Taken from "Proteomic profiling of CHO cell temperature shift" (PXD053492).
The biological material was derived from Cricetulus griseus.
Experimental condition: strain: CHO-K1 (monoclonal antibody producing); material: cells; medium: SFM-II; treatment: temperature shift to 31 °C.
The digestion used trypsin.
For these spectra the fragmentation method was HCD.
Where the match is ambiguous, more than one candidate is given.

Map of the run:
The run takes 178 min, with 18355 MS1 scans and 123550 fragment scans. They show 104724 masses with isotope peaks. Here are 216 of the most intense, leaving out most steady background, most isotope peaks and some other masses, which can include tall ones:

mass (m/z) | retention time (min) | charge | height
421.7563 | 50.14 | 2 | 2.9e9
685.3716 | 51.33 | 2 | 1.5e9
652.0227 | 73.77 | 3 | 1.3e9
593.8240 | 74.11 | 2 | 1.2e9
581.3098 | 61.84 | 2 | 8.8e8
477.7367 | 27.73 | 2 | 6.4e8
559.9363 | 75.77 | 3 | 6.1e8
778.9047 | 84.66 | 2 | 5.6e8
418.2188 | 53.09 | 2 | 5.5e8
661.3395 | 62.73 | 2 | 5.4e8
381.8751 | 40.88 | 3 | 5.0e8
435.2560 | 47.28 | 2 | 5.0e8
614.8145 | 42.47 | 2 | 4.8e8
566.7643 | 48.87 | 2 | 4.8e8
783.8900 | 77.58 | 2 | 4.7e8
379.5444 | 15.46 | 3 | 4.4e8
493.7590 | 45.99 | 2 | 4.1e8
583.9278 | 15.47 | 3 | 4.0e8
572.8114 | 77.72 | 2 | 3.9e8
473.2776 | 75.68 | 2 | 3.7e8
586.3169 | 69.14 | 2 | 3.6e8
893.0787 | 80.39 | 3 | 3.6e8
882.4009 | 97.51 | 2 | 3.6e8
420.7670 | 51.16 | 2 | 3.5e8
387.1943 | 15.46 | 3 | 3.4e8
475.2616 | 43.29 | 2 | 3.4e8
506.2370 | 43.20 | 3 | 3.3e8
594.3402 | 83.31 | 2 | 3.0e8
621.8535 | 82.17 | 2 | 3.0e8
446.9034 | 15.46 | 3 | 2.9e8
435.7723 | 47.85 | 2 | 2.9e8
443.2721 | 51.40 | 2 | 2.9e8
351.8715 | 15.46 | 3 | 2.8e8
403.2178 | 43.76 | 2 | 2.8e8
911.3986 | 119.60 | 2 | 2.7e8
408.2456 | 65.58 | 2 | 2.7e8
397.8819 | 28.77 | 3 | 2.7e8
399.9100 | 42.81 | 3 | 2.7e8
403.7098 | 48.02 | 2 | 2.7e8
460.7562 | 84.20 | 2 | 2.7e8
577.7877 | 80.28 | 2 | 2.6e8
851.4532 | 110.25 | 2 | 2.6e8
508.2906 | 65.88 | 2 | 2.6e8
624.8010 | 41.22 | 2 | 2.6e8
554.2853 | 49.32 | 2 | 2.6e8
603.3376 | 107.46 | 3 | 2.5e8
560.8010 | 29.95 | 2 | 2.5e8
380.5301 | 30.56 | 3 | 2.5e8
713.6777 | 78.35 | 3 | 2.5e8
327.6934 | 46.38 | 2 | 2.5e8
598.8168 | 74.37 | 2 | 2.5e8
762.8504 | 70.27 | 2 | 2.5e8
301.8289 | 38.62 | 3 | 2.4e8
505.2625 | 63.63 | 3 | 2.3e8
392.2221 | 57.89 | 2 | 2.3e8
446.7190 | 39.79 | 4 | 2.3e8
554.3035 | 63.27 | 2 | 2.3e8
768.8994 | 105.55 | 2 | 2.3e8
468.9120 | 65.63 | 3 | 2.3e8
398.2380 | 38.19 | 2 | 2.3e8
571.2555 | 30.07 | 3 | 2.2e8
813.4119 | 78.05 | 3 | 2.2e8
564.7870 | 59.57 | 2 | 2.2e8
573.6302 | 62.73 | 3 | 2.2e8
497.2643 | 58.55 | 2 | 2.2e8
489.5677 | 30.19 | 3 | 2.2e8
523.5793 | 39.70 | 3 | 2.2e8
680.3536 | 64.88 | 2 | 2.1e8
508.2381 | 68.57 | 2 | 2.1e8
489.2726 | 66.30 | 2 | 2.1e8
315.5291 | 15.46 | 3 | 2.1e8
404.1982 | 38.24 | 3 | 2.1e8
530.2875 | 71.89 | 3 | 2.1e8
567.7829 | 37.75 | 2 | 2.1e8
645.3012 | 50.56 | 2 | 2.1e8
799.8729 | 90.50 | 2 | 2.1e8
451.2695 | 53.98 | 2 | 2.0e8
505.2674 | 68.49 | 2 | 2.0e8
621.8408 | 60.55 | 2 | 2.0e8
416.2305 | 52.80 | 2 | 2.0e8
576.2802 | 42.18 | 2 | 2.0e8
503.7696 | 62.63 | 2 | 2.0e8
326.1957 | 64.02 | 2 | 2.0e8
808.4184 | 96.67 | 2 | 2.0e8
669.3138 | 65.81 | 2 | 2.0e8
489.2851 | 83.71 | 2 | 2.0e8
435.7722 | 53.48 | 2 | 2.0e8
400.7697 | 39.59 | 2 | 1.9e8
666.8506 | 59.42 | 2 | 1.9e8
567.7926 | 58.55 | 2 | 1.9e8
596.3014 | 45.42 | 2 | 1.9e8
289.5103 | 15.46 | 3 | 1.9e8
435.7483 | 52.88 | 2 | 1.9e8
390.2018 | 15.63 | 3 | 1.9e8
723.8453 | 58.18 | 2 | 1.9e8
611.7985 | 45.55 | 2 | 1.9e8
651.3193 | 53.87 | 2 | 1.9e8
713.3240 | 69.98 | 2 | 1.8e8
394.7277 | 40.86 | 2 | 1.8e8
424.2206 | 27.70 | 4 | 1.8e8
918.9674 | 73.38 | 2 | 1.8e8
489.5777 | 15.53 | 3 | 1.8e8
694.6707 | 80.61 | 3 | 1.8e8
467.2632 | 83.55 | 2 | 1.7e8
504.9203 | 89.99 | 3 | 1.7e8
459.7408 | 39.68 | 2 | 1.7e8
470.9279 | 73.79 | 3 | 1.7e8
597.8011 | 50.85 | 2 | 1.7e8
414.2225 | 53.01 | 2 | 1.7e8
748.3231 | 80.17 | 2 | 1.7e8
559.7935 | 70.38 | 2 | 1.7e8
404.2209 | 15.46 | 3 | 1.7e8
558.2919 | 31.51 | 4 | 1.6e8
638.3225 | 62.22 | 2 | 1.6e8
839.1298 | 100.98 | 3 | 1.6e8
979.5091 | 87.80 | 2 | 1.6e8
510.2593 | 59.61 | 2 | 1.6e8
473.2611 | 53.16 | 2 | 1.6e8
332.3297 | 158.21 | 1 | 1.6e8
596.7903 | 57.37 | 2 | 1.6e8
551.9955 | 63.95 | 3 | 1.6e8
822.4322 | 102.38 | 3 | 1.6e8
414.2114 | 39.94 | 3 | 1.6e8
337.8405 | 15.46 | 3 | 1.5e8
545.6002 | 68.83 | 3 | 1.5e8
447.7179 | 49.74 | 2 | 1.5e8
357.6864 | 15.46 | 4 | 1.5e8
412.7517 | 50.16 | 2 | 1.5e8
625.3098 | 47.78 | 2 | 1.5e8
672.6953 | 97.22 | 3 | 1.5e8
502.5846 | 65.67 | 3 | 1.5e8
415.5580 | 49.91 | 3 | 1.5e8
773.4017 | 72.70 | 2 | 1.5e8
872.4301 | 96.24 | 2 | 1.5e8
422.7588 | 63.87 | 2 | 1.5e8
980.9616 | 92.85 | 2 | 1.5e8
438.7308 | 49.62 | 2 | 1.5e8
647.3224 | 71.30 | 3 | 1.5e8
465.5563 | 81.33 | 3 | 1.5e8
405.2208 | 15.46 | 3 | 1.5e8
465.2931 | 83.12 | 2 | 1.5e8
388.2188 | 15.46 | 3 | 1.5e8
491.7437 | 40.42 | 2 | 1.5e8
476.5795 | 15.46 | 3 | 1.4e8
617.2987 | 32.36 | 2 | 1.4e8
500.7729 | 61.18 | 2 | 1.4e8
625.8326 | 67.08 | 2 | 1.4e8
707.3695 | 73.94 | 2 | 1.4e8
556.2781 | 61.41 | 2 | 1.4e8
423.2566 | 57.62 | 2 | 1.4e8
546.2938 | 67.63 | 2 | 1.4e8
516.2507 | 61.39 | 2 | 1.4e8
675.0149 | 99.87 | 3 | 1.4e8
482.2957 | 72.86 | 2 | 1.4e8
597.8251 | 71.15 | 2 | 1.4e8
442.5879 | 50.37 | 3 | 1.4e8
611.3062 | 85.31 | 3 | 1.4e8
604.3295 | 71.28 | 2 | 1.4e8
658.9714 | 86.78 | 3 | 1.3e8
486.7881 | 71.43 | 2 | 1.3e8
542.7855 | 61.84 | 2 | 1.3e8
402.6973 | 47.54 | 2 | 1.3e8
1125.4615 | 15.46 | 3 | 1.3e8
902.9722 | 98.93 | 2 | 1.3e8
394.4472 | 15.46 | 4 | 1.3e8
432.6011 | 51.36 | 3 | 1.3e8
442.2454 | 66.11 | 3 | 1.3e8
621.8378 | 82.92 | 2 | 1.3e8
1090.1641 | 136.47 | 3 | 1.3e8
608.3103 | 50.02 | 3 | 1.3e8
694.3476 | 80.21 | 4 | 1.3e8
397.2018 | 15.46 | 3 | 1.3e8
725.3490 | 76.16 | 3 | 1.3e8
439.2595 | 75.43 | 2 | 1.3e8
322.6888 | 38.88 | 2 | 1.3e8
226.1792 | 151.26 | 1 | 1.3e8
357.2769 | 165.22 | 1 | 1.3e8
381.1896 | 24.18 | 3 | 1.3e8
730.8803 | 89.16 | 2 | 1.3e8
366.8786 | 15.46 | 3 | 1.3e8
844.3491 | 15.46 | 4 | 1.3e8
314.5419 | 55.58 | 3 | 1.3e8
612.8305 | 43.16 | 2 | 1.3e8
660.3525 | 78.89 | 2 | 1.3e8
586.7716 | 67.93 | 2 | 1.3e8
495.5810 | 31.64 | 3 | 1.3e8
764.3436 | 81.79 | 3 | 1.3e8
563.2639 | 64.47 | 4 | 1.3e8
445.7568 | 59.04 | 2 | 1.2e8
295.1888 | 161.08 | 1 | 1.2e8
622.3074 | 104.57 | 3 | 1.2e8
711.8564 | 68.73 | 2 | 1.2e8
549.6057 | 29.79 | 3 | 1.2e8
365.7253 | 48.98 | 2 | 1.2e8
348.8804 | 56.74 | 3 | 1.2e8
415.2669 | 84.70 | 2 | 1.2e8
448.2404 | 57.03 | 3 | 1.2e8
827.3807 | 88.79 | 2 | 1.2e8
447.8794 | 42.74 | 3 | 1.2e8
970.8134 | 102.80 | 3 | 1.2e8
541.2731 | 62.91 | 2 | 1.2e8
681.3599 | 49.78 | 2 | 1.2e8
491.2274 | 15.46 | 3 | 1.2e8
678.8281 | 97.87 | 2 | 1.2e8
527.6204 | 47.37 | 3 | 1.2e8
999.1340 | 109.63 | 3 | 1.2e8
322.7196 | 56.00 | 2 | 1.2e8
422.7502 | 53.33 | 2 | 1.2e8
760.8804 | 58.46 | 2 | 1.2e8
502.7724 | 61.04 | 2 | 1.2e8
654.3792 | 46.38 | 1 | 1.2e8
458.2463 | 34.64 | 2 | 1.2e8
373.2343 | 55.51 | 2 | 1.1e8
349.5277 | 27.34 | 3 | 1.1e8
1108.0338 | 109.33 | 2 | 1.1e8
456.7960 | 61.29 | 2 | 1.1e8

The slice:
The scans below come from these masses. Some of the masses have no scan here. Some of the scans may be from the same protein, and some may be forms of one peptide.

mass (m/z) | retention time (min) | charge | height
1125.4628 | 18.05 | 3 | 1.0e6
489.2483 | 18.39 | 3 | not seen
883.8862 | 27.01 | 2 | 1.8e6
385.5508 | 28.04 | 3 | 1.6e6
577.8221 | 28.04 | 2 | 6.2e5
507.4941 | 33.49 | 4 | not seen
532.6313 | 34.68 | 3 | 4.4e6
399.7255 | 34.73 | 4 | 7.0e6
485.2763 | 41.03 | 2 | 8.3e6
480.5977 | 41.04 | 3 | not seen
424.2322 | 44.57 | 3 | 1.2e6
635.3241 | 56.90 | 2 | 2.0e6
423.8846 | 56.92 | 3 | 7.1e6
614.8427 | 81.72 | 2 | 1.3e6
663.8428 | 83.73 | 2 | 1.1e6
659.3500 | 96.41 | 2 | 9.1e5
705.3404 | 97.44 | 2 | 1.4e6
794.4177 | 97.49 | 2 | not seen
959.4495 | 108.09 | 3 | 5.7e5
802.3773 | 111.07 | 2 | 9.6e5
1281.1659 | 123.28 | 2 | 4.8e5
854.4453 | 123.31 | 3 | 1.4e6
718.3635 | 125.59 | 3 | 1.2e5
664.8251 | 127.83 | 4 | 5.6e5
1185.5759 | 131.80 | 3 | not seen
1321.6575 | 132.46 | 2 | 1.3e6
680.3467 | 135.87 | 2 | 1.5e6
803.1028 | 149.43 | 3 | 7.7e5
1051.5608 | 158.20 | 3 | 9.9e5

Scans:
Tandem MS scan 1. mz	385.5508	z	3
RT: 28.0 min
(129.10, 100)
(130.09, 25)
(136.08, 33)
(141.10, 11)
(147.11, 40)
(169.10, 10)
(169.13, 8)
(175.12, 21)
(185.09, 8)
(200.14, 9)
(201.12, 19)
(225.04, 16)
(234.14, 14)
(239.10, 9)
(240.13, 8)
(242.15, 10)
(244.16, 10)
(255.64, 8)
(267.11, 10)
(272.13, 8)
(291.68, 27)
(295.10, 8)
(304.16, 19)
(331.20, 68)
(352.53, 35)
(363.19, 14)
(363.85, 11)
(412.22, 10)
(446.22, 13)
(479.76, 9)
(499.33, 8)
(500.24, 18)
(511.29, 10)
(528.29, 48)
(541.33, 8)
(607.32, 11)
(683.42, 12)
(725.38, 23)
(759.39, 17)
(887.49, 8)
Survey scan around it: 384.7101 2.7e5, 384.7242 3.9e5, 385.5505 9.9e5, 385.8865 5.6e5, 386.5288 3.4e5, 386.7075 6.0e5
Interpretation: VPAKDVVDPSK
ID confidence: confident, 99%
Alternative assignments: -
Source protein: Filamin, beta (Flnb, G3HFM4)
Ion assignments:
- 147.11: y1
- 234.14: y2
- 331.20: y3
- 446.22: y4
- 759.39: y7
- 887.49: y8
- 479.76: y9(2+)
- 528.29: y10(2+)
- 352.53: y10(3+)
- 511.29: b5
- 129.10: y1-H2O
- 130.09: y1-NH3
- 169.13: a2
- 412.22: internal PAKD

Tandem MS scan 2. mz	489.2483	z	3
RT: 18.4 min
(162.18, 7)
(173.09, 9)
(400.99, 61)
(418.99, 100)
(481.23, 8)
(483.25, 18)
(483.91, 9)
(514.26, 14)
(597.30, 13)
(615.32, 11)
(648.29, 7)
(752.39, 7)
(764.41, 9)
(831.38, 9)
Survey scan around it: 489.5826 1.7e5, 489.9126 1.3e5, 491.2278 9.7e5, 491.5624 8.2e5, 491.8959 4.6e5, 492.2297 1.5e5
Interpretation: RLEDTSETHLHK
ID confidence: probable, 90%
Alternative assignments: -
Source protein: Small integral membrane protein 4 (Smim4, A0A8C2M3J2)
Ion assignments:
- 764.41: y6
- 514.26: b4
- 615.32: b5
- 831.38: b7
- 597.30: b5-H2O
- 483.25: precursor-H2O(3+)

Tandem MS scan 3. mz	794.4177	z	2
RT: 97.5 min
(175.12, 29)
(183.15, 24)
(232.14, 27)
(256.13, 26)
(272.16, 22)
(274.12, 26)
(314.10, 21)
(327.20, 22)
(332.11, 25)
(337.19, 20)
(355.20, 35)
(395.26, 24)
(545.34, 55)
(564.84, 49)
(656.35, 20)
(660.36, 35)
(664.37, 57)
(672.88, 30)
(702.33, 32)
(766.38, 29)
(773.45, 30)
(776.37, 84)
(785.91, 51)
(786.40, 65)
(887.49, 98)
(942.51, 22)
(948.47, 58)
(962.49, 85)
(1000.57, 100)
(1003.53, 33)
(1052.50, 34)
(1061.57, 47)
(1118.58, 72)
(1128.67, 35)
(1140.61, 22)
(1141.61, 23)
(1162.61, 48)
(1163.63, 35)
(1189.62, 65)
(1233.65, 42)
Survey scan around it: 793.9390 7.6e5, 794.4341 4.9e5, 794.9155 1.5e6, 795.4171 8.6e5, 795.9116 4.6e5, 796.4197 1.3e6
Interpretation: APSVATVGSICDLNLK
ID confidence: probable, 90%
Alternative assignments: -
Source protein: Filamin, beta (Flnb, G3HFM4)
Ion assignments:
- 962.49: y9
- 1061.57: y10
- 1162.61: y11
- 1233.65: y12
- 256.13: b3
- 355.20: b4
- 337.19: b4-H2O
- 327.20: a4
- 785.91: precursor-NH3(2+)

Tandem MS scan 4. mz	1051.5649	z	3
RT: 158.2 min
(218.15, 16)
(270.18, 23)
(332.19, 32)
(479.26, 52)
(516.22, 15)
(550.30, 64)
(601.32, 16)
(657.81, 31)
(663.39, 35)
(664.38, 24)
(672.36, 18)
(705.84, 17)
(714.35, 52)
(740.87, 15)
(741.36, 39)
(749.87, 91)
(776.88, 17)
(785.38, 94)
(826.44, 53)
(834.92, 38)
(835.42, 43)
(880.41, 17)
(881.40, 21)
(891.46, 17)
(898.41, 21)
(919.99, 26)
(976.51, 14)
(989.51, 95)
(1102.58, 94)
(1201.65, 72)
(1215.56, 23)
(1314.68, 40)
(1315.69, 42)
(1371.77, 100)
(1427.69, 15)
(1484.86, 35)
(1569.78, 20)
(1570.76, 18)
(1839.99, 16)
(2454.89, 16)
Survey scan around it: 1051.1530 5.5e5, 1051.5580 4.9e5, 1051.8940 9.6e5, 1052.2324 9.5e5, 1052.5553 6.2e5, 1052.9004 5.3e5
Interpretation: GTWNGPWVSTEVLAAVIGIVIYYLAFNAK
ID confidence: confident, 99%
Alternative assignments: -
Source protein: Translocon-associated protein subunit delta (I79_013967, G3HSW8)
Ion assignments:
- 218.15: y2
- 332.19: y3
- 479.26: y4
- 550.30: y5
- 663.39: y6
- 826.44: y7
- 989.51: y8
- 1102.58: y9
- 1201.65: y10
- 1371.77: y12
- 1484.86: y13
- 516.22: b5
- 898.41: b8
- 1215.56: b11
- 1427.69: b13
- 1569.78: b15
- 880.41: b8-H2O
- 881.40: b8-NH3
- 270.18: internal VIG

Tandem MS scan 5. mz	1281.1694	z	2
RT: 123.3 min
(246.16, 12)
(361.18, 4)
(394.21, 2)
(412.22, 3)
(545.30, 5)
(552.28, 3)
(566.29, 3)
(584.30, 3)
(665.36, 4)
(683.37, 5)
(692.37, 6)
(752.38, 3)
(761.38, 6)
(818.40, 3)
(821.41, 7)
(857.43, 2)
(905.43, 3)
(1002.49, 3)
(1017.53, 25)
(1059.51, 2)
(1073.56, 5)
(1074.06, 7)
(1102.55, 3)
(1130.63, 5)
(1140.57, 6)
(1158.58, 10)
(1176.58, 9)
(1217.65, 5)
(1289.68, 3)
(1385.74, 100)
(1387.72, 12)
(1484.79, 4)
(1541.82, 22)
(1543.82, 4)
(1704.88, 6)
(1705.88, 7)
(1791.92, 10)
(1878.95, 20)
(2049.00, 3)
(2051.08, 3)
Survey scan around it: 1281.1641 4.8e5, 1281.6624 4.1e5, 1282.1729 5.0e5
Interpretation: VTASGPGLSSYGVPASLPVEFAIDAR
ID confidence: probable, 90%
Alternative assignments: -
Source protein: Filamin, beta (Flnb, G3HFM4)
Ion assignments:
- 246.16: y2
- 361.18: y3
- 545.30: y5
- 692.37: y6
- 821.41: y7
- 1017.53: y9
- 1130.63: y10
- 1217.65: y11
- 1385.74: y13
- 1484.79: y14
- 1541.82: y15
- 1704.88: y16
- 1791.92: y17
- 1878.95: y18
- 1073.56: y21(2+)
- 683.37: b8
- 857.43: b10
- 1176.58: b13
- 552.28: b7-H2O
- 665.36: b8-H2O
- 752.38: b9-H2O
- 1002.49: b11-H2O
- 1059.51: b12-H2O
- 1158.58: b13-H2O
- 1074.06: y21(2+) 13C
- 1705.88: y16 13C

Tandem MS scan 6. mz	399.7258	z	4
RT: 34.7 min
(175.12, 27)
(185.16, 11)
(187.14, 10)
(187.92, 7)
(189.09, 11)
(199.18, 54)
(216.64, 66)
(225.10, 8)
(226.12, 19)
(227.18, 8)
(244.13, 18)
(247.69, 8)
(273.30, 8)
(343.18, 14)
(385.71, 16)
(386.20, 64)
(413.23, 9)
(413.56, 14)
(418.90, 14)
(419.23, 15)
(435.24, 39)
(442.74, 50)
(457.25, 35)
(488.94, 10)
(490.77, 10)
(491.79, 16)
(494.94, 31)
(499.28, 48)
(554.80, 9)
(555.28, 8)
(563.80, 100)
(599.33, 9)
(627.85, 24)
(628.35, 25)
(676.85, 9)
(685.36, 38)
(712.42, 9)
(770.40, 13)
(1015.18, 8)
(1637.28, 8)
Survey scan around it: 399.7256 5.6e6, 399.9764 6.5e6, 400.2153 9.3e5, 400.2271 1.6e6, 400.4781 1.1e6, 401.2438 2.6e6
Interpretation: LIDKEIISHDTRR
ID confidence: confident, 99%
Alternative assignments: -
Source protein: NADH-cytochrome b5 reductase (H671_2g7251, A0A061IGK9)
Ion assignments:
- 175.12: y1
- 216.64: y3(2+)
- 386.20: y6(2+)
- 442.74: y7(2+)
- 499.28: y8(2+)
- 563.80: y9(2+)
- 627.85: y10(2+)
- 418.90: y10(3+)
- 685.36: y11(2+)
- 457.25: y11(3+)
- 494.94: y12(3+)
- 227.18: b2
- 599.33: b5
- 712.42: b6
- 490.77: y8-NH3(2+)
- 554.80: y9-H2O(2+)
- 555.28: y9-NH3(2+)
- 676.85: y11-NH3(2+)
- 199.18: a2
- 225.10: internal SH
- 244.13: internal DK
- 419.23: y10(3+) 13C
- 628.35: y10(2+) 13C

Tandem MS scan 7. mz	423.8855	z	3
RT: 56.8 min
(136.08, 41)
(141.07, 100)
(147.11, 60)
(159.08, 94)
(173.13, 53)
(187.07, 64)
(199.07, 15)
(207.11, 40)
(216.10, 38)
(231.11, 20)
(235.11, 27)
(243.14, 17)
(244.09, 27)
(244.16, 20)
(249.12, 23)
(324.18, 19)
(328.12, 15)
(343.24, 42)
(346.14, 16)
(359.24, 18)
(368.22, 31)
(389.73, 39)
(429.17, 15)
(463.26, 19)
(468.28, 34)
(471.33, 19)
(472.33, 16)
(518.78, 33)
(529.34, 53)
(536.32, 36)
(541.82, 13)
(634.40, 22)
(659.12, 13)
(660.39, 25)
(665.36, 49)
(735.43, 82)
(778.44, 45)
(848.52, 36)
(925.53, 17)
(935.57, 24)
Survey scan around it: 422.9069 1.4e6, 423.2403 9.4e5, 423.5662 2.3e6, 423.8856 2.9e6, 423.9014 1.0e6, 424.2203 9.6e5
Interpretation: TNEFLENFKK
ID confidence: confident, 99%
Alternative assignments: -
Source protein: Nipsnap homolog 3B (LOC100760938, A0A8C2MY18)
Ion assignments:
- 147.11: y1
- 536.32: y4
- 665.36: y5
- 778.44: y6
- 389.73: y6(2+)
- 463.26: y7(2+)
- 216.10: b2
- 324.18: y5-H2O(2+)
- 518.78: y8-H2O(2+)
- 199.07: b2-NH3

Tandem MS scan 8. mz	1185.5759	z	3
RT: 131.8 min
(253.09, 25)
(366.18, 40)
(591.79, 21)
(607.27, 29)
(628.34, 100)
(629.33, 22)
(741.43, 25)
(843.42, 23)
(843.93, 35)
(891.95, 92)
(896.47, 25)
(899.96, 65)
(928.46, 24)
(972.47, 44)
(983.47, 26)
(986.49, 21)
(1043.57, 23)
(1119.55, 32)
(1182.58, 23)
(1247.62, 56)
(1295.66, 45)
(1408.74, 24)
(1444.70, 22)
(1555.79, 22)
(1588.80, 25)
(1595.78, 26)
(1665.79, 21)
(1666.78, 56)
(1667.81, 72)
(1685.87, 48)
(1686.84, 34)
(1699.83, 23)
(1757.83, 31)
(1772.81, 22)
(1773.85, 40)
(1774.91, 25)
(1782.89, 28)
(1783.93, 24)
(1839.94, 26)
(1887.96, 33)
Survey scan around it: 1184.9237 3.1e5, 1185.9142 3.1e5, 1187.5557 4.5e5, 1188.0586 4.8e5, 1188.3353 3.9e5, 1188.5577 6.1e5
Interpretation: DHLPPPGEEPLILM(ox)C(cam)GPPPMIQFAC(cam)LPNLER
ID confidence: probable, 90%
Alternative assignments: -
Source protein: NADH-cytochrome b5 reductase (H671_2g7251, A0A061IGK9)
Ion assignments:
- 628.34: y5
- 741.43: y6
- 1119.55: y9
- 1247.62: y10
- 1588.80: y13
- 1685.87: y14
- 843.42: y14(2+)
- 1782.89: y15
- 891.95: y15(2+)
- 1839.94: y16
- 253.09: b2
- 366.18: b3
- 1182.58: b11
- 591.79: b11(2+)
- 1295.66: b12
- 1408.74: b13
- 1555.79: b14
- 1772.81: b16
- 1667.81: y14-H2O
- 607.27: internal PPPGEE

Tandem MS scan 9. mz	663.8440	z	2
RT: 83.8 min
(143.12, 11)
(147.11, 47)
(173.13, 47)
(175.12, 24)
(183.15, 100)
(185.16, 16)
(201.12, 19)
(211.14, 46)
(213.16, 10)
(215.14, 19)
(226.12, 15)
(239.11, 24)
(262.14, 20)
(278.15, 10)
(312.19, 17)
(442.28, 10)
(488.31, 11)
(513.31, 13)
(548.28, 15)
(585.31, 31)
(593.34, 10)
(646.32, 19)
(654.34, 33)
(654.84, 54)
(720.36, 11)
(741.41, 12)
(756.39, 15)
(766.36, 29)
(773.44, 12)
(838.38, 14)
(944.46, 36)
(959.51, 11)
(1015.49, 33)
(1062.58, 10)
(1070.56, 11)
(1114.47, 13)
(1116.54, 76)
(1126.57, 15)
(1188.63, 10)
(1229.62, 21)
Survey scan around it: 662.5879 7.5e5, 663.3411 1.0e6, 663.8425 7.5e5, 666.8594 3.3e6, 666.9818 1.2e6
Interpretation: PLTAGMYTLTMK
ID confidence: confident, 99%
Alternative assignments: -
Source protein: Filamin, beta (Flnb, G3HFM4)
Ion assignments:
- 147.11: y1
- 278.15: y2
- 756.39: y6
- 944.46: y8
- 1015.49: y9
- 1116.54: y10
- 1229.62: y11
- 211.14: b2
- 312.19: b3
- 183.15: a2
- 654.84: precursor-H2O(2+)
- 215.14: internal LT

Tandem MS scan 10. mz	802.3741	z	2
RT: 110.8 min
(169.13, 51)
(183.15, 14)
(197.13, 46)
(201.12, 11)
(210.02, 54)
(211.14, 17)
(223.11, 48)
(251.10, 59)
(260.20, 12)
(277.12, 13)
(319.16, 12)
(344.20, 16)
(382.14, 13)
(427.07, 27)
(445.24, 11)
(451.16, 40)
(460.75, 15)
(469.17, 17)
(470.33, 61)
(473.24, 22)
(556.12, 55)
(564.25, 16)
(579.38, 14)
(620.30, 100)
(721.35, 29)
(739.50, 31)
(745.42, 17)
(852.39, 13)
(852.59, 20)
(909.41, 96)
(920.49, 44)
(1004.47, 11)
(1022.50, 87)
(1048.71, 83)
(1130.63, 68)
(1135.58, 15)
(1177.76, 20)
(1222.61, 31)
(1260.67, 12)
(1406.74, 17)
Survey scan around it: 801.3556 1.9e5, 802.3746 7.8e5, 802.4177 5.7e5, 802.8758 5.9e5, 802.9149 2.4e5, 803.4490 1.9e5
Interpretation: SYMSILGMTPGFGDK
ID confidence: confident, 99%
Alternative assignments: -
Source protein: Glutamate dehydrogenase 1, mitochondrial (Glud1, A0A8C2MML4)
Ion assignments:
- 319.16: y3
- 620.30: y6
- 721.35: y7
- 852.39: y8
- 909.41: y9
- 1022.50: y10
- 1135.58: y11
- 1222.61: y12
- 251.10: b2
- 382.14: b3
- 469.17: b4
- 1004.47: y10-H2O
- 451.16: b4-H2O
- 564.25: b5-H2O
- 223.11: a2
- 201.12: internal SI
- 445.24: internal MSIL

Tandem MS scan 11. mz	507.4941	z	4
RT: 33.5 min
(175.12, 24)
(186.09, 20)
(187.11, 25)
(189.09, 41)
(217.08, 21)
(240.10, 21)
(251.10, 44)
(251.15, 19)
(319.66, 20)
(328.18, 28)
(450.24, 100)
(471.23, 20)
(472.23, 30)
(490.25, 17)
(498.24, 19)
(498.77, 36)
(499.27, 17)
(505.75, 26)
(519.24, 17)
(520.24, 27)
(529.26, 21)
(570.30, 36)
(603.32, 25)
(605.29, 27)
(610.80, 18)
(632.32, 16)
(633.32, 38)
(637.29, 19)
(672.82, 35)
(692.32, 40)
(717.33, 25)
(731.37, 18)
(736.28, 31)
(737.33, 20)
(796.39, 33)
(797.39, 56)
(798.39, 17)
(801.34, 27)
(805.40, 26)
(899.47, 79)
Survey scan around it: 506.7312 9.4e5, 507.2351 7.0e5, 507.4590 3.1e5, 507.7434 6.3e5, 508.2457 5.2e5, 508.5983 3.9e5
Interpretation: QKDDPVANMEPAQGENKR
ID confidence: probable, 90%
Alternative assignments: -
Source protein: Dynein axonemal assembly factor 10 (Dnaaf10, G3HEG2)
Ion assignments:
- 175.12: y1
- 603.32: y5
- 731.37: y6
- 899.47: y8
- 450.24: y8(2+)
- 637.29: y11(2+)
- 672.82: y12(2+)
- 505.75: y9-H2O(2+)

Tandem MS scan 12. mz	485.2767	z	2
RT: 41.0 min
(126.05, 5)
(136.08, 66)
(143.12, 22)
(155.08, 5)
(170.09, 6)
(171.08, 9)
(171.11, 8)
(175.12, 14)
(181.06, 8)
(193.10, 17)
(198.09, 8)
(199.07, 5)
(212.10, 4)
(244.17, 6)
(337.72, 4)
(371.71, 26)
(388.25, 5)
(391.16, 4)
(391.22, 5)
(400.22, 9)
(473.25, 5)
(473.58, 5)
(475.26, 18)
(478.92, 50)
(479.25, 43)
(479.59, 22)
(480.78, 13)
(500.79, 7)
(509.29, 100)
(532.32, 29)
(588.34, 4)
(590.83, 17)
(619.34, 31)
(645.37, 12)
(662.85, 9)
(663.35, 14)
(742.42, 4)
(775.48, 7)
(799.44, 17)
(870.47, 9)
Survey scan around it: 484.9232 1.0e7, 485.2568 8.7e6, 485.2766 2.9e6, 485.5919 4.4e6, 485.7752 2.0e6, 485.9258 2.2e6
Interpretation: VAGPGLGSGVR
ID confidence: confident, 99%
Alternative assignments: -
Source protein: Filamin, beta (Flnb, G3HFM4)
Ion assignments:
- 175.12: y1
- 475.26: y5
- 588.34: y6
- 645.37: y7
- 742.42: y8
- 371.71: y8(2+)
- 799.44: y9
- 400.22: y9(2+)
- 870.47: y10
- 171.11: b2
- 391.22: y9-H2O(2+)
- 143.12: a2
- 212.10: internal GPG

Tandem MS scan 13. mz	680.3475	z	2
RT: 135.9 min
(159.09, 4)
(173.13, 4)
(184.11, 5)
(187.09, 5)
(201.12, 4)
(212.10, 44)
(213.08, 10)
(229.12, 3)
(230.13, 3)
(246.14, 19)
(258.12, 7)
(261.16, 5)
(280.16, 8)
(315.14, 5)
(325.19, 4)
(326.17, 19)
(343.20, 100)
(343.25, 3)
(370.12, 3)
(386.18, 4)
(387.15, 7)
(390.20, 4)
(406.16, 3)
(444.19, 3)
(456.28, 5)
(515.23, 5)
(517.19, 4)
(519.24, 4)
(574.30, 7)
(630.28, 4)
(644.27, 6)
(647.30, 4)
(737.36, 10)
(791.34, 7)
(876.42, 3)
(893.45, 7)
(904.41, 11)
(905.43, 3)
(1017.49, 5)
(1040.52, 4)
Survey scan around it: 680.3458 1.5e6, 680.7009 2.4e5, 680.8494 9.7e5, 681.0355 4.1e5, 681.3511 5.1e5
Interpretation: AWQEEFLIPNL
ID confidence: confident, 99%
Alternative assignments: -
Source protein: Nipsnap homolog 3B (LOC100760938, A0A8C2MY18)
Ion assignments:
- 246.14: y2
- 343.20: y3
- 456.28: y4
- 258.12: b2
- 386.18: b3
- 515.23: b4
- 644.27: b5
- 791.34: b6
- 904.41: b7
- 1017.49: b8
- 229.12: y2-NH3
- 325.19: y3-H2O
- 326.17: y3-NH3
- 230.13: a2
- 184.11: internal PN-CO
- 212.10: internal PN
- 261.16: internal FL
- 315.14: internal WQ
- 387.15: internal QEE
- 390.20: internal EFL
- 406.16: internal EEF
- 444.19: internal WQE
- 519.24: internal EEFL
- 159.09: W immonium

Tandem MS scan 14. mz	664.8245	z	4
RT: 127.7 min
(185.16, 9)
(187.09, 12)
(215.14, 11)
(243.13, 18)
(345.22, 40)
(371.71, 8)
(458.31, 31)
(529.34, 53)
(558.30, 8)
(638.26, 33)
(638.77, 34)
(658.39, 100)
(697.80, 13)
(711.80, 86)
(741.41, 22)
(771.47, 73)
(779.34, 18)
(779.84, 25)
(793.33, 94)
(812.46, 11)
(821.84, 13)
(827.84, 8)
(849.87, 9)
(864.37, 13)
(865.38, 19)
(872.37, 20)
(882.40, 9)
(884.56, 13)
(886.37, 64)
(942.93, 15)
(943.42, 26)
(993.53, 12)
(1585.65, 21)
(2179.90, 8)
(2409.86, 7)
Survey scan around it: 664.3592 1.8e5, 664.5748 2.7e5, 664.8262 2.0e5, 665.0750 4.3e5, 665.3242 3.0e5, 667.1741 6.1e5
Interpretation: unassigned

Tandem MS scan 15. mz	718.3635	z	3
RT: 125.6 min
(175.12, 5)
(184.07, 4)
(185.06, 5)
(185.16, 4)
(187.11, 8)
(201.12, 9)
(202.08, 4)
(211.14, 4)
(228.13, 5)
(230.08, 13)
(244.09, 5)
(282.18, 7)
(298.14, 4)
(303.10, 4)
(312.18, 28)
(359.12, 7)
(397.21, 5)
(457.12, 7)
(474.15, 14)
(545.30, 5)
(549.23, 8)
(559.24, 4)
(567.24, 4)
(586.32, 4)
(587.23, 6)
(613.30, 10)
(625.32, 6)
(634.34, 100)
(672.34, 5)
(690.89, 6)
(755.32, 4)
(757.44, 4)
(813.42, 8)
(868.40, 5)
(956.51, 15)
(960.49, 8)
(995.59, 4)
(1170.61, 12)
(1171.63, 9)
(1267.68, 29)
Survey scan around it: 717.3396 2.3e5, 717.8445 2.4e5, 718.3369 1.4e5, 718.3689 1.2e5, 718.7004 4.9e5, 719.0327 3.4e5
Interpretation: NN(deam)EDISVIPPLFTVSVDHR
ID confidence: possible, 55%
Alternative assignments: N(deam)NEDISVIPPLFTVSVDHR - possible, 40%
Source protein: Translocon-associated protein subunit delta (I79_013967, G3HSW8)
Ion assignments, taking the likeliest candidate:
- 175.12: y1
- 312.18: y2
- 613.30: y5
- 813.42: y7
- 960.49: y8
- 1170.61: y10
- 1267.68: y11
- 634.34: y11(2+)
- 690.89: y12(2+)
- 230.08: b2
- 359.12: b3
- 474.15: b4
- 587.23: b5
- 457.12: b4-NH3
- 755.32: b7-H2O
- 868.40: b8-H2O
- 202.08: a2
- 559.24: a5
- 187.11: internal SV
- 201.12: internal IS
- 211.14: internal IP

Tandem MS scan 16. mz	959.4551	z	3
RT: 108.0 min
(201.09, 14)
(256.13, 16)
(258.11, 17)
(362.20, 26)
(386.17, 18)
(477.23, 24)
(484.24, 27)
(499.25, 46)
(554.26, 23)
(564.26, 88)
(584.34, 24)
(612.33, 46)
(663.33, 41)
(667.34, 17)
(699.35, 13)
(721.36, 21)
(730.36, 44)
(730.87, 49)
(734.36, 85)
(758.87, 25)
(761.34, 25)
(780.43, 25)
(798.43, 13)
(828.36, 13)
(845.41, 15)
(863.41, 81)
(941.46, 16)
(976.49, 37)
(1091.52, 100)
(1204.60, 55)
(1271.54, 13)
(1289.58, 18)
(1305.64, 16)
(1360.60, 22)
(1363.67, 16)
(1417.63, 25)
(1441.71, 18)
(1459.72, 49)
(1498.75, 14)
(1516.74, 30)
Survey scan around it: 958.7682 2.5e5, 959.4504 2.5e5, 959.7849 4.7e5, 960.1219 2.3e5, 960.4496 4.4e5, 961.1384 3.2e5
Interpretation: AGEAGLLSVDC(cam)SEAGPGTLDLEAVSDSGAK
ID confidence: confident, 99%
Alternative assignments: -
Source protein: Filamin, beta (Flnb, G3HFM4)
Ion assignments:
- 362.20: y4
- 477.23: y5
- 564.26: y6
- 663.33: y7
- 734.36: y8
- 863.41: y9
- 976.49: y10
- 1091.52: y11
- 1204.60: y12
- 1305.64: y13
- 1459.72: y15
- 730.36: y15(2+)
- 1516.74: y16
- 758.87: y16(2+)
- 258.11: b3
- 386.17: b5
- 499.25: b6
- 612.33: b7
- 798.43: b9
- 1360.60: b14
- 1417.63: b15
- 1441.71: y15-H2O
- 721.36: y15-H2O(2+)
- 780.43: b9-H2O
- 584.34: a7
- 201.09: internal EA
- 256.13: internal PGT
- 484.24: internal PGTLD
- 730.87: y15(2+) 13C

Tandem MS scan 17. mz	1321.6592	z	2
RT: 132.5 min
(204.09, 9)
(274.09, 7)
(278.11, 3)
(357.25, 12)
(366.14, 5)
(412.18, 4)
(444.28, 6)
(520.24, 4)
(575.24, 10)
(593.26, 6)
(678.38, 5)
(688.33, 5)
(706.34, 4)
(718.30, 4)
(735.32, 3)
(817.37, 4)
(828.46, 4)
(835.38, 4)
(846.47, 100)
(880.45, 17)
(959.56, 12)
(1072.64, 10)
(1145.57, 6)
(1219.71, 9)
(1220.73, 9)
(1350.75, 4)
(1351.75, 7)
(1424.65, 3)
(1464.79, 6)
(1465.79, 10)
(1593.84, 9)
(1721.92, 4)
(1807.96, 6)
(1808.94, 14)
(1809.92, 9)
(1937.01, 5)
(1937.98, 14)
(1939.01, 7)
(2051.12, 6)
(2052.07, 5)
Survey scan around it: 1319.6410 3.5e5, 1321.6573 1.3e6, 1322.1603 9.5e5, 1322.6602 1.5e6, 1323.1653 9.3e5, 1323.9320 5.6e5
Interpretation: ESVNYLESQQNMFLIPASFSPLK
ID confidence: confident, 99%
Alternative assignments: -
Source protein: Nipsnap homolog 3B (LOC100760938, A0A8C2MY18)
Ion assignments:
- 357.25: y3
- 444.28: y4
- 678.38: y6
- 846.47: y8
- 959.56: y9
- 1072.64: y10
- 1219.71: y11
- 1350.75: y12
- 1464.79: y13
- 1807.96: y16
- 1937.01: y17
- 593.26: b5
- 706.34: b6
- 835.38: b7
- 828.46: y8-H2O
- 412.18: b4-H2O
- 575.24: b5-H2O
- 688.33: b6-H2O
- 817.37: b7-H2O
- 278.11: internal NY
- 520.24: internal NYLE
- 1465.79: y13 13C

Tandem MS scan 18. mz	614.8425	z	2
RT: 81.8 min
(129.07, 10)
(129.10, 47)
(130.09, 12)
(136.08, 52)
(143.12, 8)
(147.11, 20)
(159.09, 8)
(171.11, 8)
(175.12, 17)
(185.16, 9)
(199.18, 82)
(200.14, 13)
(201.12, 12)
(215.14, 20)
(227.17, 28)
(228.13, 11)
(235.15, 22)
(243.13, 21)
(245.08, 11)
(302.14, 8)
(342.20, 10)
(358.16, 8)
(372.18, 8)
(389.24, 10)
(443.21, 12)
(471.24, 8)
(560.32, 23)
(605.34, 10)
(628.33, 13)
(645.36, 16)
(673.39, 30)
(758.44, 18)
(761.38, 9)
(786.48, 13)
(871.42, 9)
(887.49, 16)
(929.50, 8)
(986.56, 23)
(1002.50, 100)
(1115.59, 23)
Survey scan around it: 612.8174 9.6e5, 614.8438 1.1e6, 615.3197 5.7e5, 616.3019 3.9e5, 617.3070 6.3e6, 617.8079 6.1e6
Interpretation: LLDEIQQLEK
ID confidence: confident, 99%
Alternative assignments: -
Source protein: DNA repair protein XRCC4 (XRCC4, G3HKI1)
Ion assignments:
- 147.11: y1
- 389.24: y3
- 645.36: y5
- 758.44: y6
- 887.49: y7
- 1002.50: y8
- 1115.59: y9
- 227.17: b2
- 342.20: b3
- 471.24: b4
- 129.10: y1-H2O
- 130.09: y1-NH3
- 628.33: y5-NH3
- 199.18: a2
- 215.14: internal EI-CO
- 243.13: internal EI
- 245.08: internal DE
- 358.16: internal LDE

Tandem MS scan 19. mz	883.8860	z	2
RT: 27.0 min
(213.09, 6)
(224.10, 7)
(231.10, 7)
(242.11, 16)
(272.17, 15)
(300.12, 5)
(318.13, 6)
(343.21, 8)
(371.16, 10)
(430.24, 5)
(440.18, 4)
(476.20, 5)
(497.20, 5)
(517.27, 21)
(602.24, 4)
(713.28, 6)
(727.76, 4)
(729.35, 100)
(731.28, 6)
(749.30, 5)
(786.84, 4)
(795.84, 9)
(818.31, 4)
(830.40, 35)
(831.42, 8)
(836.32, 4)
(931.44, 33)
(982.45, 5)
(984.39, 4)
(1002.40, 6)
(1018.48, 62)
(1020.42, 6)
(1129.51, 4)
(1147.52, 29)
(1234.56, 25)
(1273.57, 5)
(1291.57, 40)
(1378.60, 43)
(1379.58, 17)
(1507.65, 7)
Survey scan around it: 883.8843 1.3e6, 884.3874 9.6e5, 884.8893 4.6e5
Interpretation: ASTESGSESTTPDSSAPR
ID confidence: confident, 99%
Alternative assignments: -
Source protein: 28S ribosomal protein S28, mitochondrial isoform X2 (Mrps28, A0A8C2MIG0)
Ion assignments:
- 272.17: y2
- 343.21: y3
- 430.24: y4
- 517.27: y5
- 729.35: y7
- 830.40: y8
- 931.44: y9
- 1018.48: y10
- 1147.52: y11
- 1234.56: y12
- 1291.57: y13
- 1378.60: y14
- 1507.65: y15
- 476.20: b5
- 749.30: b8
- 836.32: b9
- 1129.51: y11-H2O
- 1273.57: y13-H2O
- 242.11: b3-H2O
- 371.16: b4-H2O
- 602.24: b7-H2O
- 731.28: b8-H2O
- 818.31: b9-H2O
- 1020.42: b11-H2O
- 213.09: internal PD
- 231.10: internal TE
- 300.12: internal PDS
- 318.13: internal STE

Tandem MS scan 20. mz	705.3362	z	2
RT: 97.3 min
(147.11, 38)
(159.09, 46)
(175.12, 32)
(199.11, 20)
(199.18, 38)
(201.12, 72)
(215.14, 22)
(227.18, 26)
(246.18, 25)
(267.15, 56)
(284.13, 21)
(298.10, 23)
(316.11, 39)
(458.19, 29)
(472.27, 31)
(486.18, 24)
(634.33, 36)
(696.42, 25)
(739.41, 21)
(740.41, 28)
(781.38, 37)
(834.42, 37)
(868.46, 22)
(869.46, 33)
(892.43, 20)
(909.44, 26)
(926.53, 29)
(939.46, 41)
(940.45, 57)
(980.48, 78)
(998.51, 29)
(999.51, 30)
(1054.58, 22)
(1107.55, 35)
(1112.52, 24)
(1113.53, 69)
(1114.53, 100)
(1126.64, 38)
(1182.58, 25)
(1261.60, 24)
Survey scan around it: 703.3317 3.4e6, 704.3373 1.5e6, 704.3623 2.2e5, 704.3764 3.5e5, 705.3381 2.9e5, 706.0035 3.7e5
Interpretation: EGEIAQFLC(cam)DVK at M+1
ID confidence: probable, 90%
Alternative assignments: -
Source protein: AH receptor-interacting protein (Aip, G3I3Z1)
Ion assignments:
- 147.11: y1
- 246.18: y2
- 634.33: y5
- 781.38: y6
- 909.44: y7
- 980.48: y8
- 316.11: b3
- 892.43: y7-NH3
- 298.10: b3-H2O

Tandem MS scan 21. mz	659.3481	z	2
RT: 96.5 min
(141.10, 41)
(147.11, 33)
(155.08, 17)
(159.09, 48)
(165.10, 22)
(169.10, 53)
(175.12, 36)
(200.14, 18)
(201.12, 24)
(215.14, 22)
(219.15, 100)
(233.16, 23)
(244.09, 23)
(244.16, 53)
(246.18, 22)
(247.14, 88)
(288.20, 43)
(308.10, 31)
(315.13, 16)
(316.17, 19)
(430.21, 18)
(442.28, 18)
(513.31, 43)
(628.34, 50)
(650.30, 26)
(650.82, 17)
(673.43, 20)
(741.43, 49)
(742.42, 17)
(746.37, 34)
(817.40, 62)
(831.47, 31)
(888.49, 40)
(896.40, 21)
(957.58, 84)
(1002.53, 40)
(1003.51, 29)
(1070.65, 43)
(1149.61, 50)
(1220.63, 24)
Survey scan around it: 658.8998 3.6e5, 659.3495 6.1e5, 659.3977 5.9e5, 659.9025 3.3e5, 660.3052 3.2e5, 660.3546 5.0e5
Interpretation: PAFNFLDAPAVR
ID confidence: confident, 99%
Alternative assignments: -
Source protein: Pyruvate dehydrogenase E1 component subunit beta (Pdhb, A0A8C2M8Y5)
Ion assignments:
- 175.12: y1
- 442.28: y4
- 513.31: y5
- 628.34: y6
- 741.43: y7
- 888.49: y8
- 1002.53: y9
- 1149.61: y10
- 1220.63: y11
- 169.10: b2
- 316.17: b3
- 430.21: b4
- 141.10: a2

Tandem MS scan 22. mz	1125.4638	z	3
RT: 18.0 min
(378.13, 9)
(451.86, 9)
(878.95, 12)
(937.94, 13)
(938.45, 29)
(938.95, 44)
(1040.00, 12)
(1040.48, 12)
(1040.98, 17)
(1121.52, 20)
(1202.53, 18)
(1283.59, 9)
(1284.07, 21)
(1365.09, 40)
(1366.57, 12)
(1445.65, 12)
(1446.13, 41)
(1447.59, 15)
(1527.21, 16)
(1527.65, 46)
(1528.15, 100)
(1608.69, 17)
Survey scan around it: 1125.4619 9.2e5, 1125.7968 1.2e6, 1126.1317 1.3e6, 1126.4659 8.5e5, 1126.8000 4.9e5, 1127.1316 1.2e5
Interpretation: no confident match

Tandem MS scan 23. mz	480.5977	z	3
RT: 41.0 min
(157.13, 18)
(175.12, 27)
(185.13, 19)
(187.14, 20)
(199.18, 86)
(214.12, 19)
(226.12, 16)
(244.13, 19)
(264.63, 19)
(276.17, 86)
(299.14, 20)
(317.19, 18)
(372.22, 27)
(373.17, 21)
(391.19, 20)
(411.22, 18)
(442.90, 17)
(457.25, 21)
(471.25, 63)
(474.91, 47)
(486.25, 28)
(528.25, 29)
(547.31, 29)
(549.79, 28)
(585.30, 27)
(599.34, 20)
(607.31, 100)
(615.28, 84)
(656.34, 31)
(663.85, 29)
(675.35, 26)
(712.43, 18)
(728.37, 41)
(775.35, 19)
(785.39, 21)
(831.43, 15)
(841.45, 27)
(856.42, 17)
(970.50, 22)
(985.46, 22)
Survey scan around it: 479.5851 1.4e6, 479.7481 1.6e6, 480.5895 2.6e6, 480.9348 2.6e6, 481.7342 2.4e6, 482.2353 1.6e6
Relative to scan 6, this peptide measures about 156.10 Da lighter. Shared peaks include scan 6's b5, b6 and y1. Moved by the same mass, divided by the ion's charge: that scan's y10(2+) to 549.79 (y9(2+) here), y11(2+) to 607.31 (y10(2+) here), y12(3+) to 442.90 (y11(3+) here).
Interpretation: LIDKEIISHDTR
ID confidence: confident, 99%
Alternative assignments: -
Source protein: NADH-cytochrome b5 reductase (H671_2g7251, A0A061IGK9)
Ion assignments:
- 175.12: y1
- 276.17: y2
- 391.19: y3
- 528.25: y4
- 264.63: y4(2+)
- 615.28: y5
- 728.37: y6
- 841.45: y7
- 970.50: y8
- 549.79: y9(2+)
- 607.31: y10(2+)
- 663.85: y11(2+)
- 442.90: y11(3+)
- 599.34: b5
- 712.43: b6
- 299.14: y5-H2O(2+)
- 199.18: a2
- 244.13: internal DK
- 373.17: internal DKE
- 486.25: internal IDKE

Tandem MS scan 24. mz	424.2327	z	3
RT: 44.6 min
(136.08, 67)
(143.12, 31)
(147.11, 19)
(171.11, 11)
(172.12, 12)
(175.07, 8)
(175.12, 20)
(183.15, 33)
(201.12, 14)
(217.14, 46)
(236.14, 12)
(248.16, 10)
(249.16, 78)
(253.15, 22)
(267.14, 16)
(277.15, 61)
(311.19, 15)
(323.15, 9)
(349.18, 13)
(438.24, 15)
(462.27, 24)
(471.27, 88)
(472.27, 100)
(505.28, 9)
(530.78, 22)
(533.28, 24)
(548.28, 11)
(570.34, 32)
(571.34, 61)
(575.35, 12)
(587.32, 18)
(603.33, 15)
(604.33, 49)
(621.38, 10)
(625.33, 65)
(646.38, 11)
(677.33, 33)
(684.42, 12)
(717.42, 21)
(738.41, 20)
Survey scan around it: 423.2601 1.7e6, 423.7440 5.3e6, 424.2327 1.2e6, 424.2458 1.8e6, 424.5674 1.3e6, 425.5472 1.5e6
Interpretation: PIGQHIYLSSR
ID confidence: confident, 99%
Alternative assignments: -
Source protein: NADH-cytochrome b5 reductase (H671_2g7251, A0A061IGK9)
Ion assignments:
- 175.12: y1
- 349.18: y3
- 462.27: y4
- 625.33: y5
- 738.41: y6
- 438.24: y7(2+)
- 530.78: y9(2+)
- 587.32: y10(2+)
- 533.28: b5
- 267.14: b5(2+)
- 183.15: a2
- 505.28: a5
- 323.15: internal GQH
- 136.08: Y immonium

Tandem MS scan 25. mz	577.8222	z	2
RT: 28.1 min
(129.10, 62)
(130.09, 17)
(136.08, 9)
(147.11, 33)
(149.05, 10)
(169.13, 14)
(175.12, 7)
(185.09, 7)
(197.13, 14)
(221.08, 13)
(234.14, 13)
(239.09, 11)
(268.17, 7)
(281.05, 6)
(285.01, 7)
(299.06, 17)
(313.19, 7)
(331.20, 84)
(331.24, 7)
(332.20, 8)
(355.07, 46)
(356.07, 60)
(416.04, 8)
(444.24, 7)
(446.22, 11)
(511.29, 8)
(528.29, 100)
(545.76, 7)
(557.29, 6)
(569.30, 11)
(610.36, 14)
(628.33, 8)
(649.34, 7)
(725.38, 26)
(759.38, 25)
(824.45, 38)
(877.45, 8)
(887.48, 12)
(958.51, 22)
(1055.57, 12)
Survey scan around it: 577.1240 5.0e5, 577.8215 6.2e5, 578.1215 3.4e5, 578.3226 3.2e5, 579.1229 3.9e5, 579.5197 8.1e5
The same neutral mass as scan 1, in a different charge state and at about the same time. The peaks in common include that scan's b5, y1, y2, y3, y4, y7, y8 and y10(2+).
Interpretation: VPAKDVVDPSK
ID confidence: confident, 99%
Alternative assignments: -
Source protein: Filamin, beta (Flnb, G3HFM4)
Ion assignments:
- 147.11: y1
- 234.14: y2
- 331.20: y3
- 446.22: y4
- 759.38: y7
- 887.48: y8
- 444.24: y8(2+)
- 958.51: y9
- 1055.57: y10
- 528.29: y10(2+)
- 197.13: b2
- 268.17: b3
- 511.29: b5
- 610.36: b6
- 824.45: b8
- 129.10: y1-H2O
- 130.09: y1-NH3
- 313.19: y3-H2O
- 169.13: a2
- 185.09: internal PS

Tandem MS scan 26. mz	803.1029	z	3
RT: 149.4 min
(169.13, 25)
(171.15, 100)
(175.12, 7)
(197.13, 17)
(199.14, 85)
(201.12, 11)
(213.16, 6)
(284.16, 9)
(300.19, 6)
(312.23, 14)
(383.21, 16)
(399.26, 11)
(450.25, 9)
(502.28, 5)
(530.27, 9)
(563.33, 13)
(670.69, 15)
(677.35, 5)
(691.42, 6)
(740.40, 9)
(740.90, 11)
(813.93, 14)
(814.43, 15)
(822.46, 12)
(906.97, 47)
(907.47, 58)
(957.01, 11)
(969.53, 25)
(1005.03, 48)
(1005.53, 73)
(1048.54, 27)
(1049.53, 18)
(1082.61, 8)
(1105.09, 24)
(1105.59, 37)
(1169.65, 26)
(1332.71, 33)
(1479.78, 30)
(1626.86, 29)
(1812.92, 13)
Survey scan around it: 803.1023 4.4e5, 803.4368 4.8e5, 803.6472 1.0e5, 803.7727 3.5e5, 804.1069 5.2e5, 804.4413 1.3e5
Interpretation: VVLSPVWFFYSLFMKLFQR
ID confidence: confident, 99%
Alternative assignments: -
Source protein: NADH-cytochrome b5 reductase (H671_2g7251, A0A061IGK9)
Ion assignments:
- 175.12: y1
- 450.25: y3
- 563.33: y4
- 691.42: y5
- 822.46: y6
- 969.53: y7
- 1082.61: y8
- 1169.65: y9
- 1332.71: y10
- 1479.78: y11
- 740.40: y11(2+)
- 1626.86: y12
- 813.93: y12(2+)
- 1812.92: y13
- 906.97: y13(2+)
- 1005.03: y15(2+)
- 1048.54: y16(2+)
- 1105.09: y17(2+)
- 199.14: b2
- 312.23: b3
- 399.26: b4
- 171.15: a2
- 169.13: internal PV-CO
- 197.13: internal PV
- 201.12: internal LS
- 213.16: internal VL
- 284.16: internal SPV
- 300.19: internal VLS
- 383.21: internal PVW
- 530.27: internal PVWF
- 677.35: internal PVWFF
- 740.90: y11(2+) 13C
- 814.43: y12(2+) 13C
- 907.47: y13(2+) 13C
- 1005.53: y15(2+) 13C
- 1105.59: y17(2+) 13C

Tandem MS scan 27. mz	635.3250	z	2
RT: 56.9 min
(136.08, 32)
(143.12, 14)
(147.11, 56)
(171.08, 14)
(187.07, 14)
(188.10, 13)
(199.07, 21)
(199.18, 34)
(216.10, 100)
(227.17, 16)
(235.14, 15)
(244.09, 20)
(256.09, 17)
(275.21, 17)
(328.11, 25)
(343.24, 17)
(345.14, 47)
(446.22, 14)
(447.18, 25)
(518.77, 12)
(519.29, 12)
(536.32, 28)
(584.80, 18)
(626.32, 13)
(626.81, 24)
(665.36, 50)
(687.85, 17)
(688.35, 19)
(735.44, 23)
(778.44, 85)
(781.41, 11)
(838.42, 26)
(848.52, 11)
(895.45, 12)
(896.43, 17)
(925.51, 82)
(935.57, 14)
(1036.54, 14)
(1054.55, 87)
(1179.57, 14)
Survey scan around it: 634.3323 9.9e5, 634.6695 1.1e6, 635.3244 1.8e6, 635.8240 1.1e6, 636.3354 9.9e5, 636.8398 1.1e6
The same neutral mass as scan 7, at another charge and at about the same time. Recurring here: that scan's b2, y1, y4, y5 and y6.
Interpretation: TNEFLENFKK
ID confidence: confident, 99%
Alternative assignments: -
Source protein: Nipsnap homolog 3B (LOC100760938, A0A8C2MY18)
Ion assignments:
- 147.11: y1
- 275.21: y2
- 536.32: y4
- 665.36: y5
- 778.44: y6
- 925.51: y7
- 1054.55: y8
- 584.80: y9(2+)
- 216.10: b2
- 345.14: b3
- 1036.54: y8-H2O
- 518.77: y8-H2O(2+)
- 199.07: b2-NH3
- 328.11: b3-NH3
- 188.10: a2
- 626.32: precursor-H2O(2+)
- 626.81: precursor-NH3(2+)
- 244.09: internal NE

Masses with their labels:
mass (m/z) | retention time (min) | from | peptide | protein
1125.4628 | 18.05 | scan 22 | unlabelled | -
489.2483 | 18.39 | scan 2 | RLEDTSETHLHK | Smim4
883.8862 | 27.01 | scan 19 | ASTESGSESTTPDSSAPR | Mrps28
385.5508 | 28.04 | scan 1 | VPAKDVVDPSK | Flnb
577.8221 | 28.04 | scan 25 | VPAKDVVDPSK | Flnb
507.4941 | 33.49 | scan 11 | QKDDPVANMEPAQGENKR | Dnaaf10
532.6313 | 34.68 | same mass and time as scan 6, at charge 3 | LIDKEIISHDTRR | NADH-cytochrome b5 reductase (A0A061IGK9)
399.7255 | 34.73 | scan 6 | LIDKEIISHDTRR | NADH-cytochrome b5 reductase (A0A061IGK9)
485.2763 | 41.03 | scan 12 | VAGPGLGSGVR | Flnb
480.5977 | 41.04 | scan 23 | LIDKEIISHDTR | NADH-cytochrome b5 reductase (A0A061IGK9)
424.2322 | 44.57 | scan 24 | PIGQHIYLSSR | NADH-cytochrome b5 reductase (A0A061IGK9)
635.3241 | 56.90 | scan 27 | TNEFLENFKK | Nipsnap homolog 3B (A0A8C2MY18)
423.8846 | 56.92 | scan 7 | TNEFLENFKK | Nipsnap homolog 3B (A0A8C2MY18)
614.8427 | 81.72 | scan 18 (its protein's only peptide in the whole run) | LLDEIQQLEK | XRCC4 (rests on one peptide)
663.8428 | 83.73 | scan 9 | PLTAGMYTLTMK | Flnb
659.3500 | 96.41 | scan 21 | PAFNFLDAPAVR | Pdhb
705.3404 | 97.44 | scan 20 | EGEIAQFLC(cam)DVK at M+1 | Aip
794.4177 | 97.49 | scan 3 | APSVATVGSICDLNLK | Flnb
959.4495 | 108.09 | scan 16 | AGEAGLLSVDC(cam)SEAGPGTLDLEAVSDSGAK | Flnb
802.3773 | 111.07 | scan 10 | SYMSILGMTPGFGDK | Glud1
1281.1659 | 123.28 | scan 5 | VTASGPGLSSYGVPASLPVEFAIDAR | Flnb
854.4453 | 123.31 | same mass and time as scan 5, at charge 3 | VTASGPGLSSYGVPASLPVEFAIDAR | Flnb
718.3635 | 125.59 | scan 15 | NN(deam)EDISVIPPLFTVSVDHR (site uncertain) | Translocon-associated protein subunit delta (G3HSW8)
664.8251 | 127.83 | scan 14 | unlabelled | -
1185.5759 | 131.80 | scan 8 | DHLPPPGEEPLILM(ox)C(cam)GPPPMIQFAC(cam)LPNLER | NADH-cytochrome b5 reductase (A0A061IGK9)
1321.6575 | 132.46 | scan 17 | ESVNYLESQQNMFLIPASFSPLK | Nipsnap homolog 3B (A0A8C2MY18)
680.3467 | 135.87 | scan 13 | AWQEEFLIPNL | Nipsnap homolog 3B (A0A8C2MY18)
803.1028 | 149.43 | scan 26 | VVLSPVWFFYSLFMKLFQR | NADH-cytochrome b5 reductase (A0A061IGK9)
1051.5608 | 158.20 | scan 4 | GTWNGPWVSTEVLAAVIGIVIYYLAFNAK | Translocon-associated protein subunit delta (G3HSW8)

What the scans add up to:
- Scans 1, 3, 5, 9, 12, 16 and 25: 6 peptides of Filamin, beta (Flnb, G3HFM4). These scans cover residues 1148-1177, 1196-1207, 1413-1423, 1426-1436, 1520-1545 and 2105-2120 of its 2602 residues.
- Scans 4 and 15: 2 peptides of Translocon-associated protein subunit delta (I79_013967, G3HSW8). These scans cover residues 181-228 of its 233 residues.
- Scans 6, 8, 23, 24 and 26: 5 peptides of NADH-cytochrome b5 reductase (H671_2g7251, A0A061IGK9). These scans cover residues 45-63, 81-93, 108-118 and 294-324 of its 335 residues.
- Scans 7, 13, 17 and 27: 3 peptides of Nipsnap homolog 3B (LOC100760938, A0A8C2MY18). These scans cover residues 49-58, 108-118 and 225-247 of its 247 residues.